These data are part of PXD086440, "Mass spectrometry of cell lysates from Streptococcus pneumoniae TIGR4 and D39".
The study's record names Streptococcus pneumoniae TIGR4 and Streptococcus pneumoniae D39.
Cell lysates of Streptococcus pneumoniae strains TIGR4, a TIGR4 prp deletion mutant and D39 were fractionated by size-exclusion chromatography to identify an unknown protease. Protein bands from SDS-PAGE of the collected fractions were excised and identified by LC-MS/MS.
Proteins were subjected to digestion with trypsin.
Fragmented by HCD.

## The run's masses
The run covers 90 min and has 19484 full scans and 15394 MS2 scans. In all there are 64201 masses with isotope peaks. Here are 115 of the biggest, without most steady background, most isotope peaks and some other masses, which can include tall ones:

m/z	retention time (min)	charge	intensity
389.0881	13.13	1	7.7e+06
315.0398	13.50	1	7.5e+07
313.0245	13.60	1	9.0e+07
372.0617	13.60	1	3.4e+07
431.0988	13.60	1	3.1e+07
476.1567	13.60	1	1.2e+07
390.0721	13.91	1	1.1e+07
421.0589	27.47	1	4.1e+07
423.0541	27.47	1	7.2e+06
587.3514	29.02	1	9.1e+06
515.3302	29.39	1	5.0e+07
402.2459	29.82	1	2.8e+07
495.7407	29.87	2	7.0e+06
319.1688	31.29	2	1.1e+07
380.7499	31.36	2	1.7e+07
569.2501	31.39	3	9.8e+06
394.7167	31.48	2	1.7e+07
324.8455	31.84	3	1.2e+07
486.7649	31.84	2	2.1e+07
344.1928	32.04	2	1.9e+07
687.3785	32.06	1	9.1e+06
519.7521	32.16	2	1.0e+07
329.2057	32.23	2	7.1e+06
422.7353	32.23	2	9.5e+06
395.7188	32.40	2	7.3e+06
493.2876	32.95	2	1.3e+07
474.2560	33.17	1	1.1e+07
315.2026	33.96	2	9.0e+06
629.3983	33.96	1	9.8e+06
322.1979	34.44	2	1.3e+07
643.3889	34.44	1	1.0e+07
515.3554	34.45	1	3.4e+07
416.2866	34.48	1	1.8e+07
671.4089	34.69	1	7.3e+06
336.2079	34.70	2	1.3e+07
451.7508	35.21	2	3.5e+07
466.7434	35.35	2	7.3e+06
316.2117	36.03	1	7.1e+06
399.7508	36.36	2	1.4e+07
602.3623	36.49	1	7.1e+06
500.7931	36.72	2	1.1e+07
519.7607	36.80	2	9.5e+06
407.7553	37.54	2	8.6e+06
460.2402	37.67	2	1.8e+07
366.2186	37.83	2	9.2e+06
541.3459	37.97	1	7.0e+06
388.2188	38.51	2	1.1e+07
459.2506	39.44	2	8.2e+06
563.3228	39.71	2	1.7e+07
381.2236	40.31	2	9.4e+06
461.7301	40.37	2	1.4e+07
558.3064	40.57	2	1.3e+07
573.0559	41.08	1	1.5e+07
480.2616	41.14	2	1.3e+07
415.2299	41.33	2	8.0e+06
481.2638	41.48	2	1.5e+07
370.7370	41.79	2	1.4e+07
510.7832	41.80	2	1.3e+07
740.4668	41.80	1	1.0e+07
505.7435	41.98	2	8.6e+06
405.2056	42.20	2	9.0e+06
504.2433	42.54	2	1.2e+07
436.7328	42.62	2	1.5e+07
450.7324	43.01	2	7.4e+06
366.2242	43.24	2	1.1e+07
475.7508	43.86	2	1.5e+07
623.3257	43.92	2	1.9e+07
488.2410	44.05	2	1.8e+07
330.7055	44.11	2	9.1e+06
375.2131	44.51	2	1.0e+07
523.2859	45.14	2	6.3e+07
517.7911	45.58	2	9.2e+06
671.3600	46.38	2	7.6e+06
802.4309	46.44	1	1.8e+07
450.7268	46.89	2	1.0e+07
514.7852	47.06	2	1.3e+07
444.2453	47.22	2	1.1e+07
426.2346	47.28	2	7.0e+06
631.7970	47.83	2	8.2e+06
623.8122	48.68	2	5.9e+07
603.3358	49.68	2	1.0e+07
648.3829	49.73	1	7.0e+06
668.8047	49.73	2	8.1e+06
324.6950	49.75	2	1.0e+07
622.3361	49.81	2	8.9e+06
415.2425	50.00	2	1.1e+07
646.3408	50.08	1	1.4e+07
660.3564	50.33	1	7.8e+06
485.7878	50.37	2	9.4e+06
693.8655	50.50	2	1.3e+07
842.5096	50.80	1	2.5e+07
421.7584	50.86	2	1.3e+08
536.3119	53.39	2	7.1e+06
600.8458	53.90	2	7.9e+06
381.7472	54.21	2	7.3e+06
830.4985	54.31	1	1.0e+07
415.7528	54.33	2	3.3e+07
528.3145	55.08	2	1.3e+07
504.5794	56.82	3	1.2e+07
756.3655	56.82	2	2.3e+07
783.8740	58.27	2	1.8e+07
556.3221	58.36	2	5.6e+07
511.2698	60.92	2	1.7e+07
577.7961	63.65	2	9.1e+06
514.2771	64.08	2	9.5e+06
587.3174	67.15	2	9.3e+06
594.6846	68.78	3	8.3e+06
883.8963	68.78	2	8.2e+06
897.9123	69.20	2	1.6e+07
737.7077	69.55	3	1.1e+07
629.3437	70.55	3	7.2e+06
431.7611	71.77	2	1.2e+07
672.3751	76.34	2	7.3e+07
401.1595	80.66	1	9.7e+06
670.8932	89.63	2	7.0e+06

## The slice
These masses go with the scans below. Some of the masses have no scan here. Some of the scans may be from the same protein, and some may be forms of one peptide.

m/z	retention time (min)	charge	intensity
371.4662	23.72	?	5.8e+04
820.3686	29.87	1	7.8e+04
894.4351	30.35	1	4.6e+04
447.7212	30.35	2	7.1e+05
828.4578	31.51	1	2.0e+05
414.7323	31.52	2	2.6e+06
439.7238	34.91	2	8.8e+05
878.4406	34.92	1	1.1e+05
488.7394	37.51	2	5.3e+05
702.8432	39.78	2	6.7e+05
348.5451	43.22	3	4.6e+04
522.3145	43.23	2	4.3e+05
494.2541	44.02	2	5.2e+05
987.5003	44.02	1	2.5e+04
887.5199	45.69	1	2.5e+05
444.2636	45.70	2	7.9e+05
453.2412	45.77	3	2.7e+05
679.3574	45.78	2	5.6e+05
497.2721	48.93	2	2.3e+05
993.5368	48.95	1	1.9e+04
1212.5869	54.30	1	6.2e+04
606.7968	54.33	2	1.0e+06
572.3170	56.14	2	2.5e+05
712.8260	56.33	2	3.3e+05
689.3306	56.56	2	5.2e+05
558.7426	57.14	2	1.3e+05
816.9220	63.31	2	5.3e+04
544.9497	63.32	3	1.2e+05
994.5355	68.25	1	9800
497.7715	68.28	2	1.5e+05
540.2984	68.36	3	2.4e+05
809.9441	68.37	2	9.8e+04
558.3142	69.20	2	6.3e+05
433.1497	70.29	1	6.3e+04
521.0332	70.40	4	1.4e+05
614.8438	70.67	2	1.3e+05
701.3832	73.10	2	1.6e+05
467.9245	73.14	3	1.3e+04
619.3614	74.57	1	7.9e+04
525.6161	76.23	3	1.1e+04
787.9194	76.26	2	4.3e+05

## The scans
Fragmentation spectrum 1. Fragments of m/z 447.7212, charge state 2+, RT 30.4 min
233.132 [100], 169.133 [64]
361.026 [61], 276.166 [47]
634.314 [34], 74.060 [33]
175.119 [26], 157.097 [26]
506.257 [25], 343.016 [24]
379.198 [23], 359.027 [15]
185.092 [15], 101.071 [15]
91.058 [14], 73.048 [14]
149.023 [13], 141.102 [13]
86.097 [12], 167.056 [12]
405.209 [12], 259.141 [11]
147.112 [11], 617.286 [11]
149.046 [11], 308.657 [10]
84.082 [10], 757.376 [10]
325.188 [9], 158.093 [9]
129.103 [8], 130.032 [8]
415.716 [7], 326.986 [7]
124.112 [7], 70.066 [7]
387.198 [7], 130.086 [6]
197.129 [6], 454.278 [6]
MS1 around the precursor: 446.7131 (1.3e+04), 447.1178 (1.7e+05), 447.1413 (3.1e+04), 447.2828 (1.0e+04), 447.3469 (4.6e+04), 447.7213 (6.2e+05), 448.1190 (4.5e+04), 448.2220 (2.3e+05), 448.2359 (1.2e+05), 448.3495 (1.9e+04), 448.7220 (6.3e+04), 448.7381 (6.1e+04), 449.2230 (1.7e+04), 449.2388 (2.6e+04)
Peaks accounted for: 175.119: y1; 276.166: y2; 405.209: y3; 506.257: y4; 634.314: y5; 158.093: y1-NH3; 259.141: y2-NH3; 387.198: y3-H2O; 617.286: y5-NH3; 308.657: y5-H2O(2+); 197.129: b2-CH4SO; 325.188: b3-CH4SO; 233.132: a2; 74.060: immonium T; 86.097: immonium L/I; 101.071: immonium Q
First choice: M(+15.99)IQTETR [high]
Source protein: Large ribosomal subunit protein uL14 (rplN, Q04MM6)

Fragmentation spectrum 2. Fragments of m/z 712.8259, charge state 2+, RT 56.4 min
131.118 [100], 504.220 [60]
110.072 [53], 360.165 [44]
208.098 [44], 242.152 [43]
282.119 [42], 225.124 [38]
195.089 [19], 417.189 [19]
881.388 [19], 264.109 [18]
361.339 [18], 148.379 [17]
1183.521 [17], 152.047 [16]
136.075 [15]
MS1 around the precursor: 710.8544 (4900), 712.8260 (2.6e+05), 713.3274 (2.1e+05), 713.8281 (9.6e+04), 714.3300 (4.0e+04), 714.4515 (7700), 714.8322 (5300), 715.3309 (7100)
Peaks accounted for: 360.165: y3; 417.189: y4; 504.220: y5; 881.388: y8; 1183.521: y11; 242.152: b2; 225.124: b2-NH3; 195.089: internal-GH; 264.109: internal-SGH-H2O; 282.119: internal-SGH; 110.072: immonium H; 136.075: immonium Y
First choice: LQSTNDYVSGHFG [fairly high]
Source protein: Phosphate import ATP-binding protein PstB 2 (pstB2, Q97Q34)

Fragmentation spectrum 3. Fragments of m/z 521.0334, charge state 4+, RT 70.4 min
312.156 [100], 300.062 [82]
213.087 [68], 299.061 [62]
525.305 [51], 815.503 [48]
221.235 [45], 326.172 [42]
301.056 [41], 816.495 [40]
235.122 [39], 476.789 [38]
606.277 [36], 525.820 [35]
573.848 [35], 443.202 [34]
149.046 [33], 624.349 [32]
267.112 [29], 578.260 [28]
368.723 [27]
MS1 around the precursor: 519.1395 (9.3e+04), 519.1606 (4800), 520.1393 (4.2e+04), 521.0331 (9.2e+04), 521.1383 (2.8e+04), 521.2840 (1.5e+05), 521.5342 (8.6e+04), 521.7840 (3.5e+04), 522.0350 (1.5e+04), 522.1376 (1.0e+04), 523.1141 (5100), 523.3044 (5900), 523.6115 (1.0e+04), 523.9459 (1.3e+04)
Peaks accounted for: 815.503: y7; 476.789: y8(2+); 525.305: y9(2+); 326.172: b3
First choice: IPDVMYVVDPHKEQIAVK [low]
Source protein: Small ribosomal subunit protein uS2 (rpsB, Q04HW3), if the peptide is right

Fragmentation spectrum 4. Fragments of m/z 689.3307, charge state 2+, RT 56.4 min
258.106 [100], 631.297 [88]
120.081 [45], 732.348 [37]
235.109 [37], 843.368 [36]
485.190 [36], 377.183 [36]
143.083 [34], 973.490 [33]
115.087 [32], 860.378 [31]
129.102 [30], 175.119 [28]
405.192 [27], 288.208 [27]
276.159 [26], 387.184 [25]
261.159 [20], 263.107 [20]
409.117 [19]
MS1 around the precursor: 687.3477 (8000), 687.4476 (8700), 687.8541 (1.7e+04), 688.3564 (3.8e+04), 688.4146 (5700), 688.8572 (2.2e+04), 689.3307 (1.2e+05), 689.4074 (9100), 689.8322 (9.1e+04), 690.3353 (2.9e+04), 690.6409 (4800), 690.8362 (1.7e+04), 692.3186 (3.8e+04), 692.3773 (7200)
Peaks accounted for: 276.159: y2; 405.192: y3; 631.297: y5; 732.348: y6; 973.490: y8; 143.083: b2; 258.106: b3; 129.102: y1-H2O; 387.184: y3-H2O; 843.368: y7-NH3; 115.087: a2; 235.109: internal-DF-CO; 261.159: internal-FL; 263.107: internal-DF; 485.190: internal-PEEE; 120.081: immonium F
First choice: AADFLQTPEEEK [high]
Source protein: LemA protein (lemA, A0A0H2ZNX9)

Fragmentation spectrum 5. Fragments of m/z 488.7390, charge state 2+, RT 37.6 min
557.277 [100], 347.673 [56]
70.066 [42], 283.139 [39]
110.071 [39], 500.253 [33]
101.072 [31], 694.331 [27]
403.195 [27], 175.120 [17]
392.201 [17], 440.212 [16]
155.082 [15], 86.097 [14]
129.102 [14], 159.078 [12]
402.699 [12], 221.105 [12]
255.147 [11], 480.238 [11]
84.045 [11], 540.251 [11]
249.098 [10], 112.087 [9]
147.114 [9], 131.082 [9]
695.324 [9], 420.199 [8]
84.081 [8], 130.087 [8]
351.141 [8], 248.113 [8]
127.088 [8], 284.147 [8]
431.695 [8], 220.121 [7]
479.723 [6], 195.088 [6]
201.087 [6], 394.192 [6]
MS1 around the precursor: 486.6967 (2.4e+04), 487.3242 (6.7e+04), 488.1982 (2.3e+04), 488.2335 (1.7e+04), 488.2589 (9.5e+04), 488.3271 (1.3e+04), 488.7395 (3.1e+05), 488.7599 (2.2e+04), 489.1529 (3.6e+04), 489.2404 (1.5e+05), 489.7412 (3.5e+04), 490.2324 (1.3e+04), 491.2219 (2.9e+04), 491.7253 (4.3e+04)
Peaks accounted for: none
First choice: none found

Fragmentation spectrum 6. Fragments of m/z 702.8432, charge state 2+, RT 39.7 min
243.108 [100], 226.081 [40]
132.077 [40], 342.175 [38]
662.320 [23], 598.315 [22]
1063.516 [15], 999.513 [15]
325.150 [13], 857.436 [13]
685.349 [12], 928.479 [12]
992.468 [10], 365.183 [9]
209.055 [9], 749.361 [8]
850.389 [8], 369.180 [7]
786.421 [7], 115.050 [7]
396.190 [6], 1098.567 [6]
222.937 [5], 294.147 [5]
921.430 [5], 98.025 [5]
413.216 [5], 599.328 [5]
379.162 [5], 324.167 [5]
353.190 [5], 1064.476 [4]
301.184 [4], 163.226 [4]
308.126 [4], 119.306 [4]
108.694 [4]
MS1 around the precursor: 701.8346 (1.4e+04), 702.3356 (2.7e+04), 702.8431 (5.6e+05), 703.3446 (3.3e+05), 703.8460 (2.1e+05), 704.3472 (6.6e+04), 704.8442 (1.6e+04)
Peaks accounted for: 294.147: y2; 365.183: y3; 662.320: y6; 850.389: y8; 921.430: y9; 992.468: y10; 1063.516: y11; 243.108: b2; 342.175: b3; 413.216: b4; 301.184: y3-CH4SO; 598.315: y6-CH4SO; 685.349: y7-CH4SO; 857.436: y9-CH4SO; 999.513: y11-CH4SO; 226.081: b2-NH3; 324.167: b3-H2O; 325.150: b3-NH3; 396.190: b4-NH3
First choice: NQVAAATSPAEAM(+15.99)K [high]
Source protein: LemA protein (lemA, A0A0H2ZNX9)

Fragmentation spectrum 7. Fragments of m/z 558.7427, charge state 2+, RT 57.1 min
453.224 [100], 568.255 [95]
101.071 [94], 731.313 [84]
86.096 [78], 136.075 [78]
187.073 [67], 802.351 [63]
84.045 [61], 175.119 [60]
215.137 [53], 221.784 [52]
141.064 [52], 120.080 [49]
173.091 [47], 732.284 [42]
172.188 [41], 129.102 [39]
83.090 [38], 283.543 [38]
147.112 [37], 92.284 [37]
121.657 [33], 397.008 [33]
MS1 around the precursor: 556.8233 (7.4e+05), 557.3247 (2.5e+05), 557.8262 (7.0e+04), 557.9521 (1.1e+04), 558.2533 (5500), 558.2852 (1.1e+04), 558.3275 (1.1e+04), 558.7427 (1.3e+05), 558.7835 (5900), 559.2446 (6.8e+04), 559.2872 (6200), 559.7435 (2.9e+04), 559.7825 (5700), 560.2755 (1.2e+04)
Peaks accounted for: 175.119: y1; 453.224: y3; 568.255: y4; 731.313: y5; 802.351: y6; 187.073: b2; 84.045: immonium Q-NH3; 101.071: immonium Q; 120.080: immonium F; 136.075: immonium Y
First choice: ADQAYDFMR [high]
Source protein: Small ribosomal subunit protein uS2 (rpsB, Q04HW3)

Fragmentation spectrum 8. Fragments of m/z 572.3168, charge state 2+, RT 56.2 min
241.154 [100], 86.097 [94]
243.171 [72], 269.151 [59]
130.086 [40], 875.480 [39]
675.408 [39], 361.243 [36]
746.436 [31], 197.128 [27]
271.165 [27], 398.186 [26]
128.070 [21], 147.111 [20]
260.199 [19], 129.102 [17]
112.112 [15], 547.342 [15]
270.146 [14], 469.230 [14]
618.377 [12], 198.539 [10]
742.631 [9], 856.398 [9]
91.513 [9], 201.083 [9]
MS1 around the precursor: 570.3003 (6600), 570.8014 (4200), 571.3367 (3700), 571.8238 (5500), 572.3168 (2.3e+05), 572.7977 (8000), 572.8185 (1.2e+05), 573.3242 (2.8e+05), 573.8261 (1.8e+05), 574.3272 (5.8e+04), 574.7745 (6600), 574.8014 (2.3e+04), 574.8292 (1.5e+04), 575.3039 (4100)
Peaks accounted for: none
First choice: not identified

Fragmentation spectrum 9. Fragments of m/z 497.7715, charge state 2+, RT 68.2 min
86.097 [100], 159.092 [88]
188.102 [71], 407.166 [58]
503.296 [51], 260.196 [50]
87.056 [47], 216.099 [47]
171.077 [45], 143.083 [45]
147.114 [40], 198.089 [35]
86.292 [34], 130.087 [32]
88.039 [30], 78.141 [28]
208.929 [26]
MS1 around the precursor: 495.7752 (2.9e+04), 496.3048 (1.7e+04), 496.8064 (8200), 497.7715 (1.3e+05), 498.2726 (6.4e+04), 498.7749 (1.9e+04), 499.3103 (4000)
Peaks accounted for: 147.114: y1; 260.196: y2; 503.296: y4; 216.099: b2; 130.087: y1-NH3; 198.089: b2-H2O; 87.056: a1; 188.102: a2; 86.097: immonium L/I; 159.092: immonium W
First choice: NTIYGWLK [fairly high]
Source protein: IS630-Spn1, transposase Orf1 (SAMEA2814128_01534, A0A4J2CYR9)

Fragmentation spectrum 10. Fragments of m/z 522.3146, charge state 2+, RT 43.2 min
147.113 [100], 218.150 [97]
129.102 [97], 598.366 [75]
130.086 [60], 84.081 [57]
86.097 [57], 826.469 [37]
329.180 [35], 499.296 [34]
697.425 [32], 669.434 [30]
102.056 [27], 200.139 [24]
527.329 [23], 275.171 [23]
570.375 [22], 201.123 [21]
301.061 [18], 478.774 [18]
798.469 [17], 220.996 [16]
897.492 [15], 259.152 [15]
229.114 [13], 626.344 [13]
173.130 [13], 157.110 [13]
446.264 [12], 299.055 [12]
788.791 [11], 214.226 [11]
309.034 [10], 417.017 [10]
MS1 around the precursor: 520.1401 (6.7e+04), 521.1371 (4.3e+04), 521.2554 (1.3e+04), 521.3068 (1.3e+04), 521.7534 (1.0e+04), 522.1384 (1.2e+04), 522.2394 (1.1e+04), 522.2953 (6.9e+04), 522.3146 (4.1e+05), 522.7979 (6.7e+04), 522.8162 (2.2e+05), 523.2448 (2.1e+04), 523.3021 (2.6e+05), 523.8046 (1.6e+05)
Peaks accounted for: 147.113: y1; 218.150: y2; 446.264: y4; 499.296: b5; 598.366: b6; 697.425: b7; 826.469: b8; 129.102: y1-H2O; 130.086: y1-NH3; 200.139: y2-H2O; 201.123: y2-NH3; 329.180: y3-H2O; 527.329: y5-H2O; 570.375: a6; 84.081: immonium K-NH3; 86.097: immonium L/I; 102.056: immonium E
First choice: RGTIAVVEAK [high]
Source protein: 3-hydroxyacyl-[acyl-carrier-protein] dehydratase FabZ (fabZ, Q04M51)

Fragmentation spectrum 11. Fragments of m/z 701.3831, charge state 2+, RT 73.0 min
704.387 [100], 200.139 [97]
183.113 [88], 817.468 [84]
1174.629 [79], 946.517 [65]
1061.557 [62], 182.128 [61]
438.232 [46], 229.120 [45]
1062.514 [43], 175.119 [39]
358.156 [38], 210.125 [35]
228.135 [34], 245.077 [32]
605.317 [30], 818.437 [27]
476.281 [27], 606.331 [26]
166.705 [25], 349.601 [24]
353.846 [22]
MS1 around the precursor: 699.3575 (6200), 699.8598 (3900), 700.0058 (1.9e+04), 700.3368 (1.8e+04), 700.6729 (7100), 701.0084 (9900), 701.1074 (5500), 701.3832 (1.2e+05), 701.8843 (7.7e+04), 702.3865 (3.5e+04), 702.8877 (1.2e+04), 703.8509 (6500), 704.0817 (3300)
Peaks accounted for: 175.119: y1; 476.281: y4; 605.317: y5; 704.387: y6; 817.468: y7; 946.517: y8; 1061.557: y9; 1174.629: y10; 228.135: b2; 210.125: b2-H2O; 438.232: b4-H2O; 200.139: a2; 229.120: internal-LD; 245.077: internal-DE
First choice: QVLDEIVETSLR [high]
Source protein: Phosphate import ATP-binding protein PstB 2 (pstB2, Q97Q34)

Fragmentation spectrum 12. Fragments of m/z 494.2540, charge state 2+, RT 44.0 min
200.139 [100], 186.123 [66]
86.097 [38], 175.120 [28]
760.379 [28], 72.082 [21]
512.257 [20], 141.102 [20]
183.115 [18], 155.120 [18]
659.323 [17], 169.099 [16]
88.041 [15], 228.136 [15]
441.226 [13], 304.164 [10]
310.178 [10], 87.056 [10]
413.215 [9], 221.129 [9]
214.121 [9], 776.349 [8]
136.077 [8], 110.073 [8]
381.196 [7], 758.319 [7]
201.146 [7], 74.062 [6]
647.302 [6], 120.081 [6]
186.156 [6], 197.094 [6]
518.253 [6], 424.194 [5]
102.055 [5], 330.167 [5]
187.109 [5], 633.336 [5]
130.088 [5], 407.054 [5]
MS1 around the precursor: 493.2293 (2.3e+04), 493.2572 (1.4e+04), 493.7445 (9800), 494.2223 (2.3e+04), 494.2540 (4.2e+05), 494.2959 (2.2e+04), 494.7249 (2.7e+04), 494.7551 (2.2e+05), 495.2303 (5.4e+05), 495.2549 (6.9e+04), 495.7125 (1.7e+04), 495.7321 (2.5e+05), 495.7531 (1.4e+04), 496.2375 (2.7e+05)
Peaks accounted for: 175.120: y1; 304.164: y2; 441.226: y3; 512.257: y4; 659.323: y5; 330.167: y5(2+); 760.379: y6; 228.136: b2; 424.194: y3-NH3; 87.056: a1; 200.139: a2; 74.062: immonium T; 86.097: immonium L/I; 102.055: immonium E; 110.073: immonium H; 120.081: immonium F
First choice: NITFAHER [high]
Source protein: Phosphate import ATP-binding protein PstB 2 (pstB2, Q97Q34)

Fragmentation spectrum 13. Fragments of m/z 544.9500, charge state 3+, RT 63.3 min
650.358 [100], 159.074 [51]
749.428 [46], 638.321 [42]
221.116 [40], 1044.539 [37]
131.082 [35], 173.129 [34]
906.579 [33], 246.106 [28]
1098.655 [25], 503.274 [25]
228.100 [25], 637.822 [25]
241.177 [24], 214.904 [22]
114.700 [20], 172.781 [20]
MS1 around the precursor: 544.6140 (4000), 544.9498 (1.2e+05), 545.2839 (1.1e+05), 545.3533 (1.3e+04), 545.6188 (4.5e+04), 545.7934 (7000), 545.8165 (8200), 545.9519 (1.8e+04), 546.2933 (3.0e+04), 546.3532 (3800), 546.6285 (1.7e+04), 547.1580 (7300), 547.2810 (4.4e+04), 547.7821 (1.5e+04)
Peaks accounted for: 650.358: y5; 749.428: y6; 1044.539: y9; 637.822: y11(2+); 159.074: b2; 246.106: b3; 228.100: b3-H2O; 131.082: a2
First choice: TGSITEASHVFQISR [fairly high]
Source protein: IS630-Spn1, transposase Orf1 (SAMEA2814128_01534, A0A4J2CYR9)

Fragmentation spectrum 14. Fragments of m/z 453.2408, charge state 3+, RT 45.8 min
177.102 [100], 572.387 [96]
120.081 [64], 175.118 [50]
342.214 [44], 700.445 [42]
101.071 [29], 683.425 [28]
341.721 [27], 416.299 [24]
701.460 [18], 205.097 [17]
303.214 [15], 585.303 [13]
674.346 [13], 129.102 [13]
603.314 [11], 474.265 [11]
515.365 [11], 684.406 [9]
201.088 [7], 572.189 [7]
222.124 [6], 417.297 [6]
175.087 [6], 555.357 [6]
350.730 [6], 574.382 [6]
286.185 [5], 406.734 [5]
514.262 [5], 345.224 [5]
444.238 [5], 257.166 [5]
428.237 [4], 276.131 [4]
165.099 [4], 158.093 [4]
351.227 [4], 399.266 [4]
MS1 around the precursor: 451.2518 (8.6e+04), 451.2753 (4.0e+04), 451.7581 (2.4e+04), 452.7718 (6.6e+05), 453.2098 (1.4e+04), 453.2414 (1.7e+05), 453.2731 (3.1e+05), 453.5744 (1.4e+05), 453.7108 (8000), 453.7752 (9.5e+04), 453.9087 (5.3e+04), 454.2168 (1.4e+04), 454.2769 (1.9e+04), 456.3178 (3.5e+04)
Peaks accounted for: 175.118: y1; 345.224: y3; 474.265: y4; 603.314: y5; 674.346: y6; 257.166: b2; 514.262: b5; 585.303: b6; 158.093: y1-NH3; 120.081: b2-H2O(2+); 101.071: immonium Q
First choice: KQAADAVAEEAVR [high]
Source protein: Small ribosomal subunit protein uS2 (rpsB, Q04HW3)
Probably co-isolated: GFQGVIKR, charge 2, m/z 452.77; its peaks: 205.097: b2; 303.214: y2; 416.299: y3; 515.365: y4; 572.387: y5; 700.445: y6

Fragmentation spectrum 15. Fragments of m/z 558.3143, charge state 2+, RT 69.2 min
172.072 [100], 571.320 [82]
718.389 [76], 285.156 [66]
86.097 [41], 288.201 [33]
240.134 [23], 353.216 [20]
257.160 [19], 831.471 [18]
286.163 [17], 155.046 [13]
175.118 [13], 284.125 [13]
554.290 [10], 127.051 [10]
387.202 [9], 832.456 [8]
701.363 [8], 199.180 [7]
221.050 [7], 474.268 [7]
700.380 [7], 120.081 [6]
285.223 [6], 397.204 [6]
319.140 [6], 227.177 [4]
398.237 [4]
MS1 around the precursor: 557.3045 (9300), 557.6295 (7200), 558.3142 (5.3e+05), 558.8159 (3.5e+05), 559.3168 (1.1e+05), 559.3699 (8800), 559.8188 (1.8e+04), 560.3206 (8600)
Peaks accounted for: 175.118: y1; 288.201: y2; 474.268: y4; 571.320: y5; 286.163: y5(2+); 718.389: y6; 831.471: y7; 172.072: b2; 285.156: b3; 398.237: b4; 554.290: y5-NH3; 700.380: y6-H2O; 701.363: y6-NH3; 155.046: b2-NH3; 257.160: a3; 199.180: internal-LI-CO; 227.177: internal-LI; 284.125: internal-PGE; 397.204: internal-PGEL; 86.097: immonium L/I; 120.081: immonium F
First choice: GNLIFPGELR [high]
Source protein: a variant or close relative of tRNA-binding domain-containing protein (SPD_1713, A0A0H2ZLZ0)

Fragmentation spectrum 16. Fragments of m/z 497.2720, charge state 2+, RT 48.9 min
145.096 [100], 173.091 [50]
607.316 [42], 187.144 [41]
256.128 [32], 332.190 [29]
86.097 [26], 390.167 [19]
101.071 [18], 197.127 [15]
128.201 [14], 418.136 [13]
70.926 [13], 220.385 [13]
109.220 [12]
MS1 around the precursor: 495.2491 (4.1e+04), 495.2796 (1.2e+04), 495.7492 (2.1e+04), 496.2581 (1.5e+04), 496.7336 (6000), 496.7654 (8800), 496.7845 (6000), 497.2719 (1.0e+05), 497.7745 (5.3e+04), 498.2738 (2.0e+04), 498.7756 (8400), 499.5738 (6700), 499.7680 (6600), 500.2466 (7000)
Peaks accounted for: 332.190: y3; 607.316: y5; 173.091: b2; 256.128: b3-H2O; 145.096: a2; 86.097: immonium L/I; 101.071: immonium Q
First choice: TATIFQNAK [fairly high]
Source protein: Phosphate import ATP-binding protein PstB 2 (pstB2, Q97Q34)

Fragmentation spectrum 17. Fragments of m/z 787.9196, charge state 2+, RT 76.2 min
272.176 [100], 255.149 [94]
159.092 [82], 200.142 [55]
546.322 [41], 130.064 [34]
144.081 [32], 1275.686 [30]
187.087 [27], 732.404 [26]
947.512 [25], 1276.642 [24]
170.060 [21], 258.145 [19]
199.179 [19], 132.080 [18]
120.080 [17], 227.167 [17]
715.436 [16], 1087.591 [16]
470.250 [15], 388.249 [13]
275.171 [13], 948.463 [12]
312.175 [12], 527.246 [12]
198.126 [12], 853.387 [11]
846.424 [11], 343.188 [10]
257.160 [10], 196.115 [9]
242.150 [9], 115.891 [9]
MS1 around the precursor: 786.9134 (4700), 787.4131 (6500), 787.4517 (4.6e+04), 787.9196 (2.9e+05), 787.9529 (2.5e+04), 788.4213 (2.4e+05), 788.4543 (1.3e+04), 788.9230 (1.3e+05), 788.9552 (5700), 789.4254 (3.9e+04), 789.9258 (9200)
Peaks accounted for: 275.171: y2; 388.249: y3; 546.322: y5; 732.404: y6; 947.512: y8; 1275.686: y12; 257.160: y2-H2O; 258.145: y2-NH3; 272.176: a2; 242.150: internal-IQ; 159.092: immonium W
First choice: WLGGTLTNWGTIQK [fairly high]
Source protein: Small ribosomal subunit protein uS2 (rpsB, Q04HW3)

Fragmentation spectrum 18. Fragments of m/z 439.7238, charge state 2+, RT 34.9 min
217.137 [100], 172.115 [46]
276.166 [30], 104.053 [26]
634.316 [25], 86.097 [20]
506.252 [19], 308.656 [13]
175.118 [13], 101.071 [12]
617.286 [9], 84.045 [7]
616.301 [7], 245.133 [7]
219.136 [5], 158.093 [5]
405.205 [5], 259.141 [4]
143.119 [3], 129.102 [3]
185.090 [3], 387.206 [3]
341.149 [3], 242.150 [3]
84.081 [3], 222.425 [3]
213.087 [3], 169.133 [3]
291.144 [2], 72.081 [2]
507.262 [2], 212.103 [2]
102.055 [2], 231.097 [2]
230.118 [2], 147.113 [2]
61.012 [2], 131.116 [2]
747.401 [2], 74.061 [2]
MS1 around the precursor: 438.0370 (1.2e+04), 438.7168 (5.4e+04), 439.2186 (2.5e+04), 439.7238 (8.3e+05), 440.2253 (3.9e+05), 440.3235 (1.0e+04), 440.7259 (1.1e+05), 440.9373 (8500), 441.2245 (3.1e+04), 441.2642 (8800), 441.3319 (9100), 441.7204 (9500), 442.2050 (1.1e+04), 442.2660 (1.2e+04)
Compared with scan 1, the neutral mass is about 15.99 Da lighter. The peaks in common include that scan's y1, y2, y3, y4 and y5.
Peaks accounted for: 175.118: y1; 276.166: y2; 405.205: y3; 506.252: y4; 634.316: y5; 747.401: y6; 245.133: b2; 158.093: y1-NH3; 259.141: y2-NH3; 616.301: y5-H2O; 617.286: y5-NH3; 308.656: y5-H2O(2+); 217.137: a2; 213.087: internal-TE-H2O; 231.097: internal-TE; 242.150: internal-IQ; 74.061: immonium T; 84.045: immonium E-H2O; 86.097: immonium L/I; 101.071: immonium Q; 102.055: immonium E; 104.053: immonium M
First choice: MIQTETR [high]
Source protein: Large ribosomal subunit protein uL14 (rplN, Q04MM6)

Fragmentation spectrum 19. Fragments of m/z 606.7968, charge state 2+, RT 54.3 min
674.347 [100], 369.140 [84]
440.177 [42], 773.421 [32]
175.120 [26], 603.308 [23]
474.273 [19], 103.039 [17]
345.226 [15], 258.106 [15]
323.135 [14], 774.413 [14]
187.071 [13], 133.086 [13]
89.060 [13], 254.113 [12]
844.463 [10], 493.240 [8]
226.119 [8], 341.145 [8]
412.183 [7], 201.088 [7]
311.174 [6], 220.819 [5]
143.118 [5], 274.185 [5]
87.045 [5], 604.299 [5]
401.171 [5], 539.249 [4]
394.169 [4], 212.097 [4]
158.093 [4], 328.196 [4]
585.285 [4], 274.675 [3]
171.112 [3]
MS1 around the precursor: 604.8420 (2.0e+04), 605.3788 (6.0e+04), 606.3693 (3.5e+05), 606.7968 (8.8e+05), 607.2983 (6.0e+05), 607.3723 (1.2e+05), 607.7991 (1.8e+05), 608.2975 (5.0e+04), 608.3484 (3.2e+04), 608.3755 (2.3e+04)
Relative to scan 14, the neutral mass is about 145.12 Da lighter. Recurring here: that scan's y1, y3, y4, y5 and y6. Shifted by that mass: that scan's b5 to 369.140 (b4 here), b6 to 440.177 (b5 here).
Peaks accounted for: 175.120: y1; 274.185: y2; 345.226: y3; 474.273: y4; 603.308: y5; 674.347: y6; 773.421: y7; 844.463: y8; 254.113: b3; 369.140: b4; 440.177: b5; 539.249: b6; 158.093: y1-NH3; 328.196: y3-NH3; 226.119: a3; 341.145: a4; 412.183: a5; 143.118: internal-AV-CO; 171.112: internal-AV; 187.071: internal-AD; 201.088: internal-AE; 401.171: internal-AEEA
First choice: (-17.03)-QAADAVAEEAVR [high]
Source protein: Small ribosomal subunit protein uS2 (rpsB, Q04HW3)

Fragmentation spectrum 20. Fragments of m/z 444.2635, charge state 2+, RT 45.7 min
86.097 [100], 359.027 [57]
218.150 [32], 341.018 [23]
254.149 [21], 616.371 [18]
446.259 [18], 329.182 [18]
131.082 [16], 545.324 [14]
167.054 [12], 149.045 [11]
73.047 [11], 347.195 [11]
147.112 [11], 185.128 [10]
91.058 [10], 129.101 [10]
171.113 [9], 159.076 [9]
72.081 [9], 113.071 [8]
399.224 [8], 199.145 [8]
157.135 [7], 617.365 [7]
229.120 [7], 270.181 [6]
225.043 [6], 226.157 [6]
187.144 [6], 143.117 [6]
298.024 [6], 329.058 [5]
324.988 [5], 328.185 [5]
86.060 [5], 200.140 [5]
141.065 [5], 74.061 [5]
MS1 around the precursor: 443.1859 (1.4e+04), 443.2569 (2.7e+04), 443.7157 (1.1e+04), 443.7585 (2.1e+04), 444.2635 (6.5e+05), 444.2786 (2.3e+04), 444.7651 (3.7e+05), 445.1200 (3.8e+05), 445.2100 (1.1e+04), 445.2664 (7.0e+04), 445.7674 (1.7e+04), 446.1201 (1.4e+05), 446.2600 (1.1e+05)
Compared with scan 10, this peptide measures about 156.10 Da lighter. Shared peaks include scan 10's y1, y2 and y4.
Peaks accounted for: 147.112: y1; 218.150: y2; 347.195: y3; 446.259: y4; 545.324: y5; 616.371: y6; 159.076: b2; 129.101: y1-H2O; 200.140: y2-H2O; 329.182: y3-H2O; 141.065: b2-H2O; 254.149: b3-H2O; 131.082: a2; 143.117: internal-AV-CO; 157.135: internal-IA-CO; 171.113: internal-AV; 185.128: internal-IA; 199.145: internal-VV; 229.120: internal-VE; 270.181: internal-AVV; 328.185: internal-VVE; 399.224: internal-AVVE; 72.081: immonium V; 74.061: immonium T; 86.097: immonium L/I
First choice: GTIAVVEAK [high]
Source protein: 3-hydroxyacyl-[acyl-carrier-protein] dehydratase FabZ (fabZ, Q04M51)

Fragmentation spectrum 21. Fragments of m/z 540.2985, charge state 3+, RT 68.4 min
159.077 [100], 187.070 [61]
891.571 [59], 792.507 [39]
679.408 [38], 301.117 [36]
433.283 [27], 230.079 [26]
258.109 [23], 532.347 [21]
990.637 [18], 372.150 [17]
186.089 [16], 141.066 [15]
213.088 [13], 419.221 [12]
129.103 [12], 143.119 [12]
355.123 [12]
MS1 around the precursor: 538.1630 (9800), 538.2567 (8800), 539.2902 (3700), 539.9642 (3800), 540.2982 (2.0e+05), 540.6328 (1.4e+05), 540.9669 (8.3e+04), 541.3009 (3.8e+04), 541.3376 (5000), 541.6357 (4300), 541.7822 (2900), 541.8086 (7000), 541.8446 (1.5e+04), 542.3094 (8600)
Peaks accounted for: 433.283: y4; 532.347: y5; 679.408: y6; 792.507: y7; 891.571: y8; 990.637: y9; 187.070: b2; 258.109: b3; 129.103: y1-H2O; 159.077: a2; 186.089: internal-AN; 230.079: internal-ND; 301.117: internal-AND; 372.150: internal-AAND
First choice: DAAANDAVVLFVGTKK [high]
Source protein: Small ribosomal subunit protein uS2 (rpsB, Q04HW3)

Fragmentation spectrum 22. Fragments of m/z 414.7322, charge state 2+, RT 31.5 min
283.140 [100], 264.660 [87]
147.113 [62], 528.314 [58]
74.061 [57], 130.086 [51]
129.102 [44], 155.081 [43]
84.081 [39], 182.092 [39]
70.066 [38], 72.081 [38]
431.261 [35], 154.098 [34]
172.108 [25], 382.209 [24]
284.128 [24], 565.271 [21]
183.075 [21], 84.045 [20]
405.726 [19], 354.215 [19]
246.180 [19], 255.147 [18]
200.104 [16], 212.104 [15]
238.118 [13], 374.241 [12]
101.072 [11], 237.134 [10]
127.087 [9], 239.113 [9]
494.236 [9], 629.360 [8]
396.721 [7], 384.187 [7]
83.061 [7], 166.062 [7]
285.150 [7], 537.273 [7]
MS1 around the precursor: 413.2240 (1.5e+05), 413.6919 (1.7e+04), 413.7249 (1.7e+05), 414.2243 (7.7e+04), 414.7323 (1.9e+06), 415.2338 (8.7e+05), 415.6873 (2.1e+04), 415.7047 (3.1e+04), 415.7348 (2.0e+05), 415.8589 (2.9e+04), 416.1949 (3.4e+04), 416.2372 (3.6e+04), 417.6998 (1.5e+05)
Peaks accounted for: 147.113: y1; 246.180: y2; 374.241: y4; 431.261: y5; 528.314: y6; 264.660: y6(2+); 629.360: y7; 200.104: b2; 129.102: y1-H2O; 130.086: y1-NH3; 182.092: b2-H2O; 183.075: b2-NH3; 283.140: b3-H2O; 284.128: b3-NH3; 494.236: b6-H2O; 565.271: b7-H2O; 101.072: a1; 172.108: a2; 405.726: precursor-H2O(2+); 127.087: internal-PG-CO; 155.081: internal-PG; 212.104: internal-PGG; 382.209: internal-PGGAV; 70.066: immonium P; 72.081: immonium V; 74.061: immonium T; 84.045: immonium Q-NH3; 84.081: immonium K-NH3
First choice: QATPGGAVK [high]
Source protein: Large ribosomal subunit protein uL14 (rplN, Q04MM6)

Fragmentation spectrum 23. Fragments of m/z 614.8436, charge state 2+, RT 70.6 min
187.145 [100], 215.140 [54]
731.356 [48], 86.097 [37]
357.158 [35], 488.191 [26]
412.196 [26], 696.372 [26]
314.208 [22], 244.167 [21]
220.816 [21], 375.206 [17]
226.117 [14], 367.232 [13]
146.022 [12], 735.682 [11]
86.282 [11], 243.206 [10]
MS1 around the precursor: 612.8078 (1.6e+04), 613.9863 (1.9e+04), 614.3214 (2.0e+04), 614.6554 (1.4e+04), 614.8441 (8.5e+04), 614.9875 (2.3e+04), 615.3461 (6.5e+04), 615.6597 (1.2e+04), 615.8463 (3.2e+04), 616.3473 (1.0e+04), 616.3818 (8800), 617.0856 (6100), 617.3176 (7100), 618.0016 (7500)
Peaks accounted for: 244.167: y2; 375.206: y3; 731.356: y7; 215.140: b2; 314.208: b3; 367.232: b4-H2O; 187.145: a2; 226.117: internal-PGA; 357.158: internal-PGAM; 86.097: immonium L/I
First choice: TIVALPGAMMPK [fairly high]
Source protein: tRNA-binding domain-containing protein (SPD_1713, A0A0H2ZLZ0)

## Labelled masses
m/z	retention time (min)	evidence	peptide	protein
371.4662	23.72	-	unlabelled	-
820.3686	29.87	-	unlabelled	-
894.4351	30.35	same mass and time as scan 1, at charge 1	M(+15.99)IQTETR	rplN
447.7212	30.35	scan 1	M(+15.99)IQTETR	rplN
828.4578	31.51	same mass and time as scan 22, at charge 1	QATPGGAVK	rplN
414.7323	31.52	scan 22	QATPGGAVK	rplN
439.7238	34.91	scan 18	MIQTETR	rplN
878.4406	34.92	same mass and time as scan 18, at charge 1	MIQTETR	rplN
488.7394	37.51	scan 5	unlabelled	-
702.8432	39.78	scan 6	NQVAAATSPAEAM(+15.99)K	lemA
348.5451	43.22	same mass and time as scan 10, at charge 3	RGTIAVVEAK	fabZ
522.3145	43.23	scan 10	RGTIAVVEAK	fabZ
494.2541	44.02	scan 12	NITFAHER	pstB2
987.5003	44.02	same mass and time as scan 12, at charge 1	NITFAHER	pstB2
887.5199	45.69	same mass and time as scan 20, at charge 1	GTIAVVEAK	fabZ
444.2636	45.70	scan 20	GTIAVVEAK	fabZ
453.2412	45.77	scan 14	KQAADAVAEEAVR	rpsB
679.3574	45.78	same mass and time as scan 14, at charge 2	KQAADAVAEEAVR	rpsB
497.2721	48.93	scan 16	TATIFQNAK	pstB2
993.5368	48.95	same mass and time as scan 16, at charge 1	TATIFQNAK	pstB2
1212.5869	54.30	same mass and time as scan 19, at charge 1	(-17.03)-QAADAVAEEAVR	rpsB
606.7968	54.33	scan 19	(-17.03)-QAADAVAEEAVR	rpsB
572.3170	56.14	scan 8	unlabelled	-
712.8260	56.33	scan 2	LQSTNDYVSGHFG	pstB2
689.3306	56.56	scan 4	AADFLQTPEEEK	lemA
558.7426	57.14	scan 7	ADQAYDFMR	rpsB
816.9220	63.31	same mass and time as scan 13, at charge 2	TGSITEASHVFQISR	IS630-Spn1, transposase Orf1 (A0A4J2CYR9)
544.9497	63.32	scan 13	TGSITEASHVFQISR	IS630-Spn1, transposase Orf1 (A0A4J2CYR9)
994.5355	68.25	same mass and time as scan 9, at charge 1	NTIYGWLK	IS630-Spn1, transposase Orf1 (A0A4J2CYR9)
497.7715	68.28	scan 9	NTIYGWLK	IS630-Spn1, transposase Orf1 (A0A4J2CYR9)
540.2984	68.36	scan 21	DAAANDAVVLFVGTKK	rpsB
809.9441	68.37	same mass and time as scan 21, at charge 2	DAAANDAVVLFVGTKK	rpsB
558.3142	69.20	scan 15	GNLIFPGELR	a variant or close relative of tRNA-binding domain-containing protein (A0A0H2ZLZ0)
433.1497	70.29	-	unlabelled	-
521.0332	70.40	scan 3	IPDVMYVVDPHKEQIAVK (uncertain)	rpsB, if the peptide is right
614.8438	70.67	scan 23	TIVALPGAMMPK	tRNA-binding domain-containing protein (A0A0H2ZLZ0)
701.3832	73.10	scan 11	QVLDEIVETSLR	pstB2
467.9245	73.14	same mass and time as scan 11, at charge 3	QVLDEIVETSLR	pstB2
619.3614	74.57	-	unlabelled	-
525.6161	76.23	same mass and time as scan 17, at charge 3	WLGGTLTNWGTIQK	rpsB
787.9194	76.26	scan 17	WLGGTLTNWGTIQK	rpsB

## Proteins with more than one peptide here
- Scans 1, 18 and 22: 2 peptides of Large ribosomal subunit protein uL14 (rplN, Q04MM6). These scans cover residues 1-7 and 45-53 of its 122 residues.
- Scans 2, 11, 12 and 16: 4 peptides of Phosphate import ATP-binding protein PstB 2 (pstB2, Q97Q34). These scans cover residues 120-127, 134-145 and 246-267 of its 267 residues.
- Scans 4 and 6: 2 peptides of LemA protein (lemA, A0A0H2ZNX9). These scans cover residues 74-87 and 163-174 of its 186 residues.
- Scans 7, 14, 17, 19 and 21: 5 peptides of Small ribosomal subunit protein uS2 (rpsB, Q04HW3). These scans cover residues 50-86 and 96-109 of its 259 residues. Scan 3 may belong here too.
- Scans 9 and 13: 2 peptides of IS630-Spn1, transposase Orf1 (SAMEA2814128_01534, A0A4J2CYR9). These scans cover residues 21-43 of its 119 residues.
- Scans 10 and 20: 2 peptides of 3-hydroxyacyl-[acyl-carrier-protein] dehydratase FabZ (fabZ, Q04M51). These scans cover residues 112-121 of its 140 residues.
- Scans 15 and 23: 2 peptides of tRNA-binding domain-containing protein (SPD_1713, A0A0H2ZLZ0) or of its close relatives.